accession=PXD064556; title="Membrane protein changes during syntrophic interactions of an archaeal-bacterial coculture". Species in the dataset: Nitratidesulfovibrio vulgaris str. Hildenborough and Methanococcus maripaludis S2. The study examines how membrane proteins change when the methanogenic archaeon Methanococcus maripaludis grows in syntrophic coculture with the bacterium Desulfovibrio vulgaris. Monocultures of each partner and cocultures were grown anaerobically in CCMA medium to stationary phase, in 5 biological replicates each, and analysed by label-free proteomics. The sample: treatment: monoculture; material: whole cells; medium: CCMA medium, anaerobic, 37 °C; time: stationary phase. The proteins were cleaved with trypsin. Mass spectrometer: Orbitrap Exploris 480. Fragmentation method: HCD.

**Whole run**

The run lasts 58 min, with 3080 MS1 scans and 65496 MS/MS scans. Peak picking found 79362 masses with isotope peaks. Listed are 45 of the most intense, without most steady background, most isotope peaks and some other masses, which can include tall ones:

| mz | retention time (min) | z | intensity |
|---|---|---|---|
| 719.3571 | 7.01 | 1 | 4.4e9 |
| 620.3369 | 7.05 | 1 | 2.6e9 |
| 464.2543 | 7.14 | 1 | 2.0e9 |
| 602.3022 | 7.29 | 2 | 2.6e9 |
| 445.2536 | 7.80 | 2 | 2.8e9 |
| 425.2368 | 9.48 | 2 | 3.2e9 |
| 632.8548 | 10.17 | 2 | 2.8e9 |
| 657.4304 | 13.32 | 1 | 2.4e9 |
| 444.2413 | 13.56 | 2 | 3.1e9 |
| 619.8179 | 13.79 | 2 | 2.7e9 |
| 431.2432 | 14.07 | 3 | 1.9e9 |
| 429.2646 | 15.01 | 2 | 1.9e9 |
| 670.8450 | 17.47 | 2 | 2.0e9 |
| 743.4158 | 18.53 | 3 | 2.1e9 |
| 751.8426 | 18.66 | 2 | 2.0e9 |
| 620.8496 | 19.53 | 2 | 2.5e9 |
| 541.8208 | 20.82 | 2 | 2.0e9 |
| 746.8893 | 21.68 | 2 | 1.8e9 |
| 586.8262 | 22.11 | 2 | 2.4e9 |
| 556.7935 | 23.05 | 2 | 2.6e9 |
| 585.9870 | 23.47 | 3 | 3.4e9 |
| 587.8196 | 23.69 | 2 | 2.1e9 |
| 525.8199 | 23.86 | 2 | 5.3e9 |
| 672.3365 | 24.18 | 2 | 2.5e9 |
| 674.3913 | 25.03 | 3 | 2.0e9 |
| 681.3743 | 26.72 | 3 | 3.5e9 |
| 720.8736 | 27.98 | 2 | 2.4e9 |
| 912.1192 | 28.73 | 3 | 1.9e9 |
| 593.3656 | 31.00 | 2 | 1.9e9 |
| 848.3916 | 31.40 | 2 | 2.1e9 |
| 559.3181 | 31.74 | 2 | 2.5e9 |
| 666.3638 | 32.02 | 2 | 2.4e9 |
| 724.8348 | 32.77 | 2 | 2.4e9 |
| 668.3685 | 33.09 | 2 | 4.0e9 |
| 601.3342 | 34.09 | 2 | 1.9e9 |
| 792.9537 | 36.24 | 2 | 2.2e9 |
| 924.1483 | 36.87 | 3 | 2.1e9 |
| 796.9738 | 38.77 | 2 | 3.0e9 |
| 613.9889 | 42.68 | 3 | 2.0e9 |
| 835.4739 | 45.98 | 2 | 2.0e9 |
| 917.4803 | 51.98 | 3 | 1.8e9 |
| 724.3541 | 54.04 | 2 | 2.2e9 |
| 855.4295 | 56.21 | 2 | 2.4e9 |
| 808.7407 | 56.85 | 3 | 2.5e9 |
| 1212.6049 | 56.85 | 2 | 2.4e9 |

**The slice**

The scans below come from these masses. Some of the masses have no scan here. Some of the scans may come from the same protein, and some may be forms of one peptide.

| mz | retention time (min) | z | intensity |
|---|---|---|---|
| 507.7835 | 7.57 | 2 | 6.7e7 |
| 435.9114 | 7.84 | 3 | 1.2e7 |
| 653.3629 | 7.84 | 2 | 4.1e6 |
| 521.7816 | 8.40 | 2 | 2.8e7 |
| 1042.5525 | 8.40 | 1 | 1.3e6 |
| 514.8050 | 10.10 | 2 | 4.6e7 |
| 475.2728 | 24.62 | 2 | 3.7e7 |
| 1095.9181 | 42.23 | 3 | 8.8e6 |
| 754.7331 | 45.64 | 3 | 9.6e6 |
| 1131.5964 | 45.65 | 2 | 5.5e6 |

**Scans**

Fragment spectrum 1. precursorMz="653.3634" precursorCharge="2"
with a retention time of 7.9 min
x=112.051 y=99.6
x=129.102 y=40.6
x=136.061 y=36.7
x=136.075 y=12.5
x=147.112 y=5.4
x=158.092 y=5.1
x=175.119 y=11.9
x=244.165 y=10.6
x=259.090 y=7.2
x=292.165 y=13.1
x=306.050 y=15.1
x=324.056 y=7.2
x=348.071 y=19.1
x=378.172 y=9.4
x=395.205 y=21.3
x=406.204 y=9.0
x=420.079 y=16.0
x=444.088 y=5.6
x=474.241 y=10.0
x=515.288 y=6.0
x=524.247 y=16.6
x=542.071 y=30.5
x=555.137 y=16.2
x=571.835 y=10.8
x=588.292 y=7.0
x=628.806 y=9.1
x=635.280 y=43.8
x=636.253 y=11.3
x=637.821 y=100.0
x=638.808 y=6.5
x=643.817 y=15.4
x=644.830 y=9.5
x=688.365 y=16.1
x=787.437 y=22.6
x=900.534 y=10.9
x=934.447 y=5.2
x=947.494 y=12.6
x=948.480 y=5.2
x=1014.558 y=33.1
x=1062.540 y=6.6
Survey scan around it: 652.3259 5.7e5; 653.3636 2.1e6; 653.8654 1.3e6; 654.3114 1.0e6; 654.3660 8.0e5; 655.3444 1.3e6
Best candidate: YKNIVSNDKPK (near certain)
Peak labels:
x=112.051 y=99.6 = unknown
x=129.102 y=40.6 = y1-18
x=136.061 y=36.7 = unknown
x=136.075 y=12.5 = imm. Y
x=147.112 y=5.4 = y1
x=158.092 y=5.1 = unknown
x=175.119 y=11.9 = unknown
x=244.165 y=10.6 = y2
x=259.090 y=7.2 = unknown
x=292.165 y=13.1 = b2
x=306.050 y=15.1 = unknown
x=324.056 y=7.2 = unknown
x=348.071 y=19.1 = unknown
x=378.172 y=9.4 = unknown
x=395.205 y=21.3 = unknown
x=406.204 y=9.0 = b3
x=420.079 y=16.0 = unknown
x=444.088 y=5.6 = unknown
x=474.241 y=10.0 = unknown
x=515.288 y=6.0 = unknown
x=524.247 y=16.6 = unknown
x=542.071 y=30.5 = unknown
x=555.137 y=16.2 = unknown
x=571.835 y=10.8 = y10(2+)
x=588.292 y=7.0 = unknown
x=628.806 y=9.1 = unknown
x=635.280 y=43.8 = unknown
x=636.253 y=11.3 = unknown
x=637.821 y=100.0 = unknown
x=638.808 y=6.5 = unknown
x=643.817 y=15.4 = unknown
x=644.830 y=9.5 = unknown
x=688.365 y=16.1 = y6
x=787.437 y=22.6 = y7
x=900.534 y=10.9 = unknown
x=934.447 y=5.2 = b8
x=947.494 y=12.6 = unknown
x=948.480 y=5.2 = unknown
x=1014.558 y=33.1 = y9
x=1062.540 y=6.6 = b9

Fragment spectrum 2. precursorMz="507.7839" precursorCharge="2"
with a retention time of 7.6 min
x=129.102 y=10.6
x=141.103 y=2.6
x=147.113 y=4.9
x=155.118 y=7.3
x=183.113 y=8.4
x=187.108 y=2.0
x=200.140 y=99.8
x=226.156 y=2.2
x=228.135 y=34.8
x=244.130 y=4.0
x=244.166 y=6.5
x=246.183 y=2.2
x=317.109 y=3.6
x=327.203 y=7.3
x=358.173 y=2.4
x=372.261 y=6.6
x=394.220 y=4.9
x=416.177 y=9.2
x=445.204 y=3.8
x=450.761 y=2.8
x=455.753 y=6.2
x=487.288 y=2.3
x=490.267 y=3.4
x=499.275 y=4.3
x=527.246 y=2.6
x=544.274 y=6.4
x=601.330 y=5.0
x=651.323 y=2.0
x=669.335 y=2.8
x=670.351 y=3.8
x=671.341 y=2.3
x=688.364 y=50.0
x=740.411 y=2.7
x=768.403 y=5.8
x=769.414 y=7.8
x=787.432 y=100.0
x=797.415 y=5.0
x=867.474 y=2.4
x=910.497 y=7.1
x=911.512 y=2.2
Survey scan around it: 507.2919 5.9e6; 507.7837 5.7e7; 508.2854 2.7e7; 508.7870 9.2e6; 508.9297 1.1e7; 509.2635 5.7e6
Against scan 1, this peptide measures about 291.16 Da lighter. Recurring here: that scan's y1, y2, y6 and y7.
Best candidate: NIVSNDKPK (near certain)
Peak labels:
x=129.102 y=10.6 = y1-18
x=141.103 y=2.6 = unknown
x=147.113 y=4.9 = y1
x=155.118 y=7.3 = unknown
x=183.113 y=8.4 = unknown
x=187.108 y=2.0 = int(VS)
x=200.140 y=99.8 = a2
x=226.156 y=2.2 = y2-18
x=228.135 y=34.8 = b2
x=244.130 y=4.0 = int(DK)
x=244.166 y=6.5 = y2
x=246.183 y=2.2 = unknown
x=317.109 y=3.6 = int(SND)
x=327.203 y=7.3 = b3
x=358.173 y=2.4 = int(NDK)
x=372.261 y=6.6 = y3
x=394.220 y=4.9 = y7(2+)
x=416.177 y=9.2 = int(VSND)
x=445.204 y=3.8 = int(SNDK)
x=450.761 y=2.8 = y8(2+)
x=455.753 y=6.2 = unknown
x=487.288 y=2.3 = y4
x=490.267 y=3.4 = unknown
x=499.275 y=4.3 = parent-17(2+)
x=527.246 y=2.6 = unknown
x=544.274 y=6.4 = unknown
x=601.330 y=5.0 = y5
x=651.323 y=2.0 = unknown
x=669.335 y=2.8 = unknown
x=670.351 y=3.8 = y6-18
x=671.341 y=2.3 = y6-17
x=688.364 y=50.0 = y6
x=740.411 y=2.7 = unknown
x=768.403 y=5.8 = unknown
x=769.414 y=7.8 = unknown
x=787.432 y=100.0 = y7
x=797.415 y=5.0 = unknown
x=867.474 y=2.4 = unknown
x=910.497 y=7.1 = unknown
x=911.512 y=2.2 = unknown

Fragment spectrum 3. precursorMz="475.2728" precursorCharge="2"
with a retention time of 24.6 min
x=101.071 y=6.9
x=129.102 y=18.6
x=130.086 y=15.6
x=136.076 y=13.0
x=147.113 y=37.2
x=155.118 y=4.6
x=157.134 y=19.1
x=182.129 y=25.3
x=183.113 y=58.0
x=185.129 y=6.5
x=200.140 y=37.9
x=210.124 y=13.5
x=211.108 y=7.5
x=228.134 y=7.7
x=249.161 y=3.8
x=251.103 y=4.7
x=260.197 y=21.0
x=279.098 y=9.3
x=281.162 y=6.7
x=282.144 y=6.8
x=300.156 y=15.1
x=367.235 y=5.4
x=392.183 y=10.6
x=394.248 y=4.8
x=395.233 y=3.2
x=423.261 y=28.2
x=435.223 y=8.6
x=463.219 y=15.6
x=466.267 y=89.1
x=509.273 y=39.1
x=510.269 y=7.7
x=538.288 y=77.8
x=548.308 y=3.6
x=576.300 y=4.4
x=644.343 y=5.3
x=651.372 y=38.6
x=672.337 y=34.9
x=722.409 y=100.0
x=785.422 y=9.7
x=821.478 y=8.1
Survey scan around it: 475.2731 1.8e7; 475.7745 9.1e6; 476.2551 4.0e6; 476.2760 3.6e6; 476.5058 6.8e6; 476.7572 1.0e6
Best candidate: QVAIDYLK (near certain)
Peak labels:
x=101.071 y=6.9 = a1
x=129.102 y=18.6 = y1-18
x=130.086 y=15.6 = y1-17
x=136.076 y=13.0 = imm. Y
x=147.113 y=37.2 = y1
x=155.118 y=4.6 = unknown
x=157.134 y=19.1 = int(AI-28)
x=182.129 y=25.3 = unknown
x=183.113 y=58.0 = unknown
x=185.129 y=6.5 = int(AI)
x=200.140 y=37.9 = a2
x=210.124 y=13.5 = b2-18
x=211.108 y=7.5 = b2-17
x=228.134 y=7.7 = b2
x=249.161 y=3.8 = unknown
x=251.103 y=4.7 = int(DY-28)
x=260.197 y=21.0 = y2
x=279.098 y=9.3 = int(DY)
x=281.162 y=6.7 = b3-18
x=282.144 y=6.8 = b3-17
x=300.156 y=15.1 = int(AID)
x=367.235 y=5.4 = unknown
x=392.183 y=10.6 = int(IDY)
x=394.248 y=4.8 = b4-18
x=395.233 y=3.2 = b4-17
x=423.261 y=28.2 = y3
x=435.223 y=8.6 = unknown
x=463.219 y=15.6 = int(AIDY)
x=466.267 y=89.1 = parent-18(2+)
x=509.273 y=39.1 = b5-18
x=510.269 y=7.7 = unknown
x=538.288 y=77.8 = y4
x=548.308 y=3.6 = unknown
x=576.300 y=4.4 = unknown
x=644.343 y=5.3 = unknown
x=651.372 y=38.6 = y5
x=672.337 y=34.9 = b6-18
x=722.409 y=100.0 = y6
x=785.422 y=9.7 = b7-18
x=821.478 y=8.1 = y7

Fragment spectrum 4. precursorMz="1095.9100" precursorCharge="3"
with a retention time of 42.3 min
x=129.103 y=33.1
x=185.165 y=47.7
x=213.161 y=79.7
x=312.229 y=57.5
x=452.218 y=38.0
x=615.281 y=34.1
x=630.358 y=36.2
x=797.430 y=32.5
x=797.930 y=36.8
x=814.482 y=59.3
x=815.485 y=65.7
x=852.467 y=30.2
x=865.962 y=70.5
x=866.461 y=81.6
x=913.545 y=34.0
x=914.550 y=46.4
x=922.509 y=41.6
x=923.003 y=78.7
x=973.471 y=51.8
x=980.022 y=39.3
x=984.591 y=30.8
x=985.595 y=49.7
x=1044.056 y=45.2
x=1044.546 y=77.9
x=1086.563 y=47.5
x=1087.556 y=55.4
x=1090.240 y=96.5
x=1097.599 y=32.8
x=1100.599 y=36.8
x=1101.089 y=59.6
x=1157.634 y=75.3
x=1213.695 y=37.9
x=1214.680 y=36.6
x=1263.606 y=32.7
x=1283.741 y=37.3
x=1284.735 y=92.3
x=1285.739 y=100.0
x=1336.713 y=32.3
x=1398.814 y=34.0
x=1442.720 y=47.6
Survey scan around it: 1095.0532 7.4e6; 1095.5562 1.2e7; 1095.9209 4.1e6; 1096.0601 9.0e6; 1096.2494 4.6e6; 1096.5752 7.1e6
Best candidate: APVLEKDDRVIELDHINEIISTGIYSMSK (very likely)
Peak labels:
x=129.103 y=33.1 = y1-18
x=185.165 y=47.7 = unknown
x=213.161 y=79.7 = unknown
x=312.229 y=57.5 = unknown
x=452.218 y=38.0 = y4
x=615.281 y=34.1 = y5
x=630.358 y=36.2 = unknown
x=797.430 y=32.5 = b14(2+)
x=797.930 y=36.8 = b14(2+) 13C
x=814.482 y=59.3 = unknown
x=815.485 y=65.7 = unknown
x=852.467 y=30.2 = unknown
x=865.962 y=70.5 = b15(2+)
x=866.461 y=81.6 = b15(2+) 13C
x=913.545 y=34.0 = unknown
x=914.550 y=46.4 = unknown
x=922.509 y=41.6 = b16(2+)
x=923.003 y=78.7 = b16(2+) 13C
x=973.471 y=51.8 = y9
x=980.022 y=39.3 = unknown
x=984.591 y=30.8 = unknown
x=985.595 y=49.7 = unknown
x=1044.056 y=45.2 = b18(2+)
x=1044.546 y=77.9 = unknown
x=1086.563 y=47.5 = y10
x=1087.556 y=55.4 = unknown
x=1090.240 y=96.5 = parent-17(3+)
x=1097.599 y=32.8 = unknown
x=1100.599 y=36.8 = b19(2+)
x=1101.089 y=59.6 = unknown
x=1157.634 y=75.3 = unknown
x=1213.695 y=37.9 = unknown
x=1214.680 y=36.6 = unknown
x=1263.606 y=32.7 = unknown
x=1283.741 y=37.3 = unknown
x=1284.735 y=92.3 = unknown
x=1285.739 y=100.0 = unknown
x=1336.713 y=32.3 = unknown
x=1398.814 y=34.0 = unknown
x=1442.720 y=47.6 = y13
Probably mixed in: SGESEDSTIADLAVALNAGQIK/2 at m/z 1095.05, with 630.358 = y6, 814.482 = y8, 913.545 = y9, 984.591 = y10, 1283.741 = y13

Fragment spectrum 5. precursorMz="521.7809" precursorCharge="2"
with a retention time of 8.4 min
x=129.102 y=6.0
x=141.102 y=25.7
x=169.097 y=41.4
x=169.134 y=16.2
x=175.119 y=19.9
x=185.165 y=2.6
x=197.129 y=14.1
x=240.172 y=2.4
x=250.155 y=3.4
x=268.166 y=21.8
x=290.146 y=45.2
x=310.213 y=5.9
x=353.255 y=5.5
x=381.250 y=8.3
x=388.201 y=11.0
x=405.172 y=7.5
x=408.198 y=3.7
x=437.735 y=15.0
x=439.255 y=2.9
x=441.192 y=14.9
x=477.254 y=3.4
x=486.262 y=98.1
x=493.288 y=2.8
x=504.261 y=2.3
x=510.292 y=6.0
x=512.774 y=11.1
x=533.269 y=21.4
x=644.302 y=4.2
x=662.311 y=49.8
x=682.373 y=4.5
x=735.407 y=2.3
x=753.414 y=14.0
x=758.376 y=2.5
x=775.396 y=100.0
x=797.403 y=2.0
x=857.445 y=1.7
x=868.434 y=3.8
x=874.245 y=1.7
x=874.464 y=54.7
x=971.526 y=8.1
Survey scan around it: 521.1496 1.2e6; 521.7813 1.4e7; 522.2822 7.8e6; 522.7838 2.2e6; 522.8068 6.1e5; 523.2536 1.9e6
Best candidate: APVLEKDDR (near certain)
Peak labels:
x=129.102 y=6.0 = unknown
x=141.102 y=25.7 = a2
x=169.097 y=41.4 = b2
x=169.134 y=16.2 = int(PV-28)
x=175.119 y=19.9 = y1
x=185.165 y=2.6 = unknown
x=197.129 y=14.1 = int(PV)
x=240.172 y=2.4 = a3
x=250.155 y=3.4 = b3-18
x=268.166 y=21.8 = b3
x=290.146 y=45.2 = y2
x=310.213 y=5.9 = int(PVL)
x=353.255 y=5.5 = a4
x=381.250 y=8.3 = b4
x=388.201 y=11.0 = y6(2+)
x=405.172 y=7.5 = y3
x=408.198 y=3.7 = unknown
x=437.735 y=15.0 = y7(2+)
x=439.255 y=2.9 = int(PVLE)
x=441.192 y=14.9 = unknown
x=477.254 y=3.4 = y8-18(2+)
x=486.262 y=98.1 = y8(2+)
x=493.288 y=2.8 = unknown
x=504.261 y=2.3 = unknown
x=510.292 y=6.0 = b5
x=512.774 y=11.1 = parent-18(2+)
x=533.269 y=21.4 = y4
x=644.302 y=4.2 = y5-18
x=662.311 y=49.8 = y5
x=682.373 y=4.5 = int(PVLEKD)
x=735.407 y=2.3 = b7-18
x=753.414 y=14.0 = b7
x=758.376 y=2.5 = y6-17
x=775.396 y=100.0 = y6
x=797.403 y=2.0 = unknown
x=857.445 y=1.7 = y7-17
x=868.434 y=3.8 = b8
x=874.245 y=1.7 = unknown
x=874.464 y=54.7 = y7
x=971.526 y=8.1 = y8

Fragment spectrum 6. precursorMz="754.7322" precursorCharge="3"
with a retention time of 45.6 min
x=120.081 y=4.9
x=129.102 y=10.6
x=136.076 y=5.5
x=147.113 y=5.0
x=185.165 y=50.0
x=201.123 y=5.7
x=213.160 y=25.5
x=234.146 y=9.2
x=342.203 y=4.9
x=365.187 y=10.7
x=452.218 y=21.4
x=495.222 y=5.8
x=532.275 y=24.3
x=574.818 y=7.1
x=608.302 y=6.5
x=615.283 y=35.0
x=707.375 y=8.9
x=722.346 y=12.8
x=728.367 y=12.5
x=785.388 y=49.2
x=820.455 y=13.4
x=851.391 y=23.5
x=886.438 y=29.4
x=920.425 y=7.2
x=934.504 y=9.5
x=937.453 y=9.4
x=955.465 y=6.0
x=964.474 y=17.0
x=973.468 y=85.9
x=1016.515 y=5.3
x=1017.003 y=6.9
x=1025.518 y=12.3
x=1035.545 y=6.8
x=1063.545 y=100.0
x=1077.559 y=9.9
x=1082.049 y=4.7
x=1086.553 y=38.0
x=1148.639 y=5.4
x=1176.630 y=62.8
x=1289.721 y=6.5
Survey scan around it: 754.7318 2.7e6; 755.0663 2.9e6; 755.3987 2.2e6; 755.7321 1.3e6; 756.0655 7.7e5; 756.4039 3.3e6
Compared with scan 4, the neutral mass is about 1023.53 Da lighter. Shared peaks include scan 4's y4, y5, y9 and y10.
Best candidate: VIELDHINEIISTGIYSMSK (near certain)
Peak labels:
x=120.081 y=4.9 = unknown
x=129.102 y=10.6 = y1-18
x=136.076 y=5.5 = imm. Y
x=147.113 y=5.0 = y1
x=185.165 y=50.0 = a2
x=201.123 y=5.7 = int(IS)
x=213.160 y=25.5 = b2
x=234.146 y=9.2 = y2
x=342.203 y=4.9 = b3
x=365.187 y=10.7 = y3
x=452.218 y=21.4 = y4
x=495.222 y=5.8 = int(ELDH)
x=532.275 y=24.3 = b9(2+)
x=574.818 y=7.1 = unknown
x=608.302 y=6.5 = unknown
x=615.283 y=35.0 = y5
x=707.375 y=8.9 = b6
x=722.346 y=12.8 = unknown
x=728.367 y=12.5 = y6
x=785.388 y=49.2 = y7
x=820.455 y=13.4 = b7
x=851.391 y=23.5 = unknown
x=886.438 y=29.4 = y8
x=920.425 y=7.2 = unknown
x=934.504 y=9.5 = b8
x=937.453 y=9.4 = unknown
x=955.465 y=6.0 = y9-18
x=964.474 y=17.0 = unknown
x=973.468 y=85.9 = y9
x=1016.515 y=5.3 = y18-18(2+)
x=1017.003 y=6.9 = y18-17(2+)
x=1025.518 y=12.3 = y18(2+)
x=1035.545 y=6.8 = a9
x=1063.545 y=100.0 = b9
x=1077.559 y=9.9 = unknown
x=1082.049 y=4.7 = y19(2+)
x=1086.553 y=38.0 = y10
x=1148.639 y=5.4 = a10
x=1176.630 y=62.8 = b10
x=1289.721 y=6.5 = b11

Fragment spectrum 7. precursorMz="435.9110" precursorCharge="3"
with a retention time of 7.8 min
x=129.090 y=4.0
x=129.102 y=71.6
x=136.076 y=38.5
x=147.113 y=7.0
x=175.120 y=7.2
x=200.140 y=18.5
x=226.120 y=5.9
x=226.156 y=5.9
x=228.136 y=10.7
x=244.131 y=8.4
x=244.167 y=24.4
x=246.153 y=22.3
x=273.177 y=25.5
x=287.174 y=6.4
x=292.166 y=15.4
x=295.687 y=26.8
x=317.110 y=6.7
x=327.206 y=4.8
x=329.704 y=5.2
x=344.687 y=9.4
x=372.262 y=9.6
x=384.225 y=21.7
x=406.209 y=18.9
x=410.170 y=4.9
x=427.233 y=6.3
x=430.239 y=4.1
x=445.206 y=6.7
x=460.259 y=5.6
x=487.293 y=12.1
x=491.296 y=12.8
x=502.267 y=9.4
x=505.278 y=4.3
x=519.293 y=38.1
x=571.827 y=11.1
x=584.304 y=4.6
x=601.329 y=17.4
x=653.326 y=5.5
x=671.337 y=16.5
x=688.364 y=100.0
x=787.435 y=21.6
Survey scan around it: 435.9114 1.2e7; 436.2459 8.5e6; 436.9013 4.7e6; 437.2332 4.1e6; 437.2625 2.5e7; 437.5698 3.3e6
The same neutral mass as scan 1, at another charge and at about the same time. Shared peaks include scan 1's b2, b3, y1, y2, y6, y7 and y10(2+).
Best candidate: YKNIVSNDKPK (near certain)
Peak labels:
x=129.090 y=4.0 = unknown
x=129.102 y=71.6 = y1-18
x=136.076 y=38.5 = imm. Y
x=147.113 y=7.0 = y1
x=175.120 y=7.2 = unknown
x=200.140 y=18.5 = int(NI-28)
x=226.120 y=5.9 = unknown
x=226.156 y=5.9 = y2-18
x=228.136 y=10.7 = int(NI)
x=244.131 y=8.4 = int(DK)
x=244.167 y=24.4 = y2
x=246.153 y=22.3 = unknown
x=273.177 y=25.5 = unknown
x=287.174 y=6.4 = unknown
x=292.166 y=15.4 = b2
x=295.687 y=26.8 = unknown
x=317.110 y=6.7 = int(SND)
x=327.206 y=4.8 = int(NIV)
x=329.704 y=5.2 = unknown
x=344.687 y=9.4 = y6(2+)
x=372.262 y=9.6 = y3
x=384.225 y=21.7 = unknown
x=406.209 y=18.9 = b3
x=410.170 y=4.9 = unknown
x=427.233 y=6.3 = unknown
x=430.239 y=4.1 = parent-17(3+)
x=445.206 y=6.7 = int(SNDK)
x=460.259 y=5.6 = unknown
x=487.293 y=12.1 = y4
x=491.296 y=12.8 = a4
x=502.267 y=9.4 = b4-17
x=505.278 y=4.3 = unknown
x=519.293 y=38.1 = b4
x=571.827 y=11.1 = y10(2+)
x=584.304 y=4.6 = y5-17
x=601.329 y=17.4 = y5
x=653.326 y=5.5 = unknown
x=671.337 y=16.5 = y6-17
x=688.364 y=100.0 = y6
x=787.435 y=21.6 = y7

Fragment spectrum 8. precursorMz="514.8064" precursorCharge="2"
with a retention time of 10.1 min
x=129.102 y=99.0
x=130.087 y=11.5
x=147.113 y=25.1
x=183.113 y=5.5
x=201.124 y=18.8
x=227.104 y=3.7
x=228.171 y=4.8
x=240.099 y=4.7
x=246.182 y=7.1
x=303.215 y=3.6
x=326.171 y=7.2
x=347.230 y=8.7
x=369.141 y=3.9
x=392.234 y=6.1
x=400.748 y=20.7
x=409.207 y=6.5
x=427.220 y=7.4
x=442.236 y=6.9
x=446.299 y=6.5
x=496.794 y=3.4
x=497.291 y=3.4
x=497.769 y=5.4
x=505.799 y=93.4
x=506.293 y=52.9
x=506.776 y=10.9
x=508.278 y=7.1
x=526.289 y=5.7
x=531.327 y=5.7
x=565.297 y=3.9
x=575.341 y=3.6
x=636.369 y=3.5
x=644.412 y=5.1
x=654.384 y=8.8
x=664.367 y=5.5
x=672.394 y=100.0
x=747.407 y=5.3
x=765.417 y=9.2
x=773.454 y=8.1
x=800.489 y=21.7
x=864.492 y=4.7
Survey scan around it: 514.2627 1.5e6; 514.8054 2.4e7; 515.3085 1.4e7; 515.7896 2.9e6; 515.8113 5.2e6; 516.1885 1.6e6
Best candidate: EVKPEVTVK (near certain)
Peak labels:
x=129.102 y=99.0 = y1-18
x=130.087 y=11.5 = y1-17
x=147.113 y=25.1 = y1
x=183.113 y=5.5 = unknown
x=201.124 y=18.8 = a2
x=227.104 y=3.7 = int(PE)
x=228.171 y=4.8 = y2-18
x=240.099 y=4.7 = unknown
x=246.182 y=7.1 = y2
x=303.215 y=3.6 = unknown
x=326.171 y=7.2 = int(PEV)
x=347.230 y=8.7 = y3
x=369.141 y=3.9 = unknown
x=392.234 y=6.1 = y7-17(2+)
x=400.748 y=20.7 = y7(2+)
x=409.207 y=6.5 = unknown
x=427.220 y=7.4 = int(PEVT)
x=442.236 y=6.9 = unknown
x=446.299 y=6.5 = y4
x=496.794 y=3.4 = unknown
x=497.291 y=3.4 = unknown
x=497.769 y=5.4 = unknown
x=505.799 y=93.4 = parent-18(2+)
x=506.293 y=52.9 = parent-17(2+)
x=506.776 y=10.9 = unknown
x=508.278 y=7.1 = unknown
x=526.289 y=5.7 = int(PEVTV)
x=531.327 y=5.7 = unknown
x=565.297 y=3.9 = b5-18
x=575.341 y=3.6 = y5
x=636.369 y=3.5 = unknown
x=644.412 y=5.1 = unknown
x=654.384 y=8.8 = y6-18
x=664.367 y=5.5 = b6-18
x=672.394 y=100.0 = y6
x=747.407 y=5.3 = unknown
x=765.417 y=9.2 = b7-18
x=773.454 y=8.1 = unknown
x=800.489 y=21.7 = y7
x=864.492 y=4.7 = b8-18

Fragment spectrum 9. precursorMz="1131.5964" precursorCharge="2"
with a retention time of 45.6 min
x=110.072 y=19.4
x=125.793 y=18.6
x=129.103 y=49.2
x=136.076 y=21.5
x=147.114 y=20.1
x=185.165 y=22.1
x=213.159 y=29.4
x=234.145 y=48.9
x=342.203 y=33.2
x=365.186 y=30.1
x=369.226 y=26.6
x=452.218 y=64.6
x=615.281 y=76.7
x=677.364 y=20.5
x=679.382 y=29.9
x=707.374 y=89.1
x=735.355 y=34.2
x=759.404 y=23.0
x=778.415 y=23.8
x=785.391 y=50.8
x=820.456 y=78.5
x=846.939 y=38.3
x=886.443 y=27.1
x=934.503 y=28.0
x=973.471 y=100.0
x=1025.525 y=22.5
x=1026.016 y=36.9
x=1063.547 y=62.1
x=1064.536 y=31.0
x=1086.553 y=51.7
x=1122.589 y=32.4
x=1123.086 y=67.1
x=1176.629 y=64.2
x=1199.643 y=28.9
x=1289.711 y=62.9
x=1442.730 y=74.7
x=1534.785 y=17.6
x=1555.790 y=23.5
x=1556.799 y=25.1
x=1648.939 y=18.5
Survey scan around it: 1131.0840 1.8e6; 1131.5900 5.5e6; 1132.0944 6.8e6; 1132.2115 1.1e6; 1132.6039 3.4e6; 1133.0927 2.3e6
The same neutral mass as scan 6, at another charge and at about the same time. Shared peaks include scan 6's y3, y4, y5, y7, y8, y9, y10 and y18(2+).
Best candidate: VIELDHINEIISTGIYSMSK (near certain)
Peak labels:
x=110.072 y=19.4 = imm. H
x=125.793 y=18.6 = unknown
x=129.103 y=49.2 = y1-18
x=136.076 y=21.5 = imm. Y
x=147.114 y=20.1 = y1
x=185.165 y=22.1 = a2
x=213.159 y=29.4 = b2
x=234.145 y=48.9 = y2
x=342.203 y=33.2 = b3
x=365.186 y=30.1 = y3
x=369.226 y=26.6 = unknown
x=452.218 y=64.6 = y4
x=615.281 y=76.7 = y5
x=677.364 y=20.5 = unknown
x=679.382 y=29.9 = a6
x=707.374 y=89.1 = b6
x=735.355 y=34.2 = unknown
x=759.404 y=23.0 = b14-17(2+)
x=778.415 y=23.8 = y14(2+)
x=785.391 y=50.8 = y7
x=820.456 y=78.5 = b7
x=846.939 y=38.3 = y15(2+)
x=886.443 y=27.1 = y8
x=934.503 y=28.0 = b8
x=973.471 y=100.0 = y9
x=1025.525 y=22.5 = y18(2+)
x=1026.016 y=36.9 = unknown
x=1063.547 y=62.1 = b9
x=1064.536 y=31.0 = unknown
x=1086.553 y=51.7 = y10
x=1122.589 y=32.4 = parent-18(2+)
x=1123.086 y=67.1 = parent-17(2+)
x=1176.629 y=64.2 = b10
x=1199.643 y=28.9 = y11
x=1289.711 y=62.9 = b11
x=1442.730 y=74.7 = y13
x=1534.785 y=17.6 = unknown
x=1555.790 y=23.5 = y14
x=1556.799 y=25.1 = y14 13C
x=1648.939 y=18.5 = unknown

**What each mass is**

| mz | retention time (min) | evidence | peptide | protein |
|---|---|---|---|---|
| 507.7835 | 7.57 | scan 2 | NIVSNDKPK | lon |
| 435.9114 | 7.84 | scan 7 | YKNIVSNDKPK | lon |
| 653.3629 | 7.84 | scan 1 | YKNIVSNDKPK | lon |
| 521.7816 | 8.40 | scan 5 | APVLEKDDR | lon |
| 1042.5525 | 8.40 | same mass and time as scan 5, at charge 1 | APVLEKDDR | lon |
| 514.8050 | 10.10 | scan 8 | EVKPEVTVK | lon |
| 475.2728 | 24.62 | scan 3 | QVAIDYLK | lon |
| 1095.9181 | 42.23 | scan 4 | APVLEKDDRVIELDHINEIISTGIYSMSK | lon |
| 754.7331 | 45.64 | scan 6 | VIELDHINEIISTGIYSMSK | lon |
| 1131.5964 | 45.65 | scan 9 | VIELDHINEIISTGIYSMSK | lon |

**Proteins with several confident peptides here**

- Scans 1, 2, 3, 4, 5, 6, 7, 8 and 9: 7 peptides of Archaeal Lon protease (lon, Q6LY07). These scans cover residues 404-412, 450-486 and 491-501 of its 692 residues.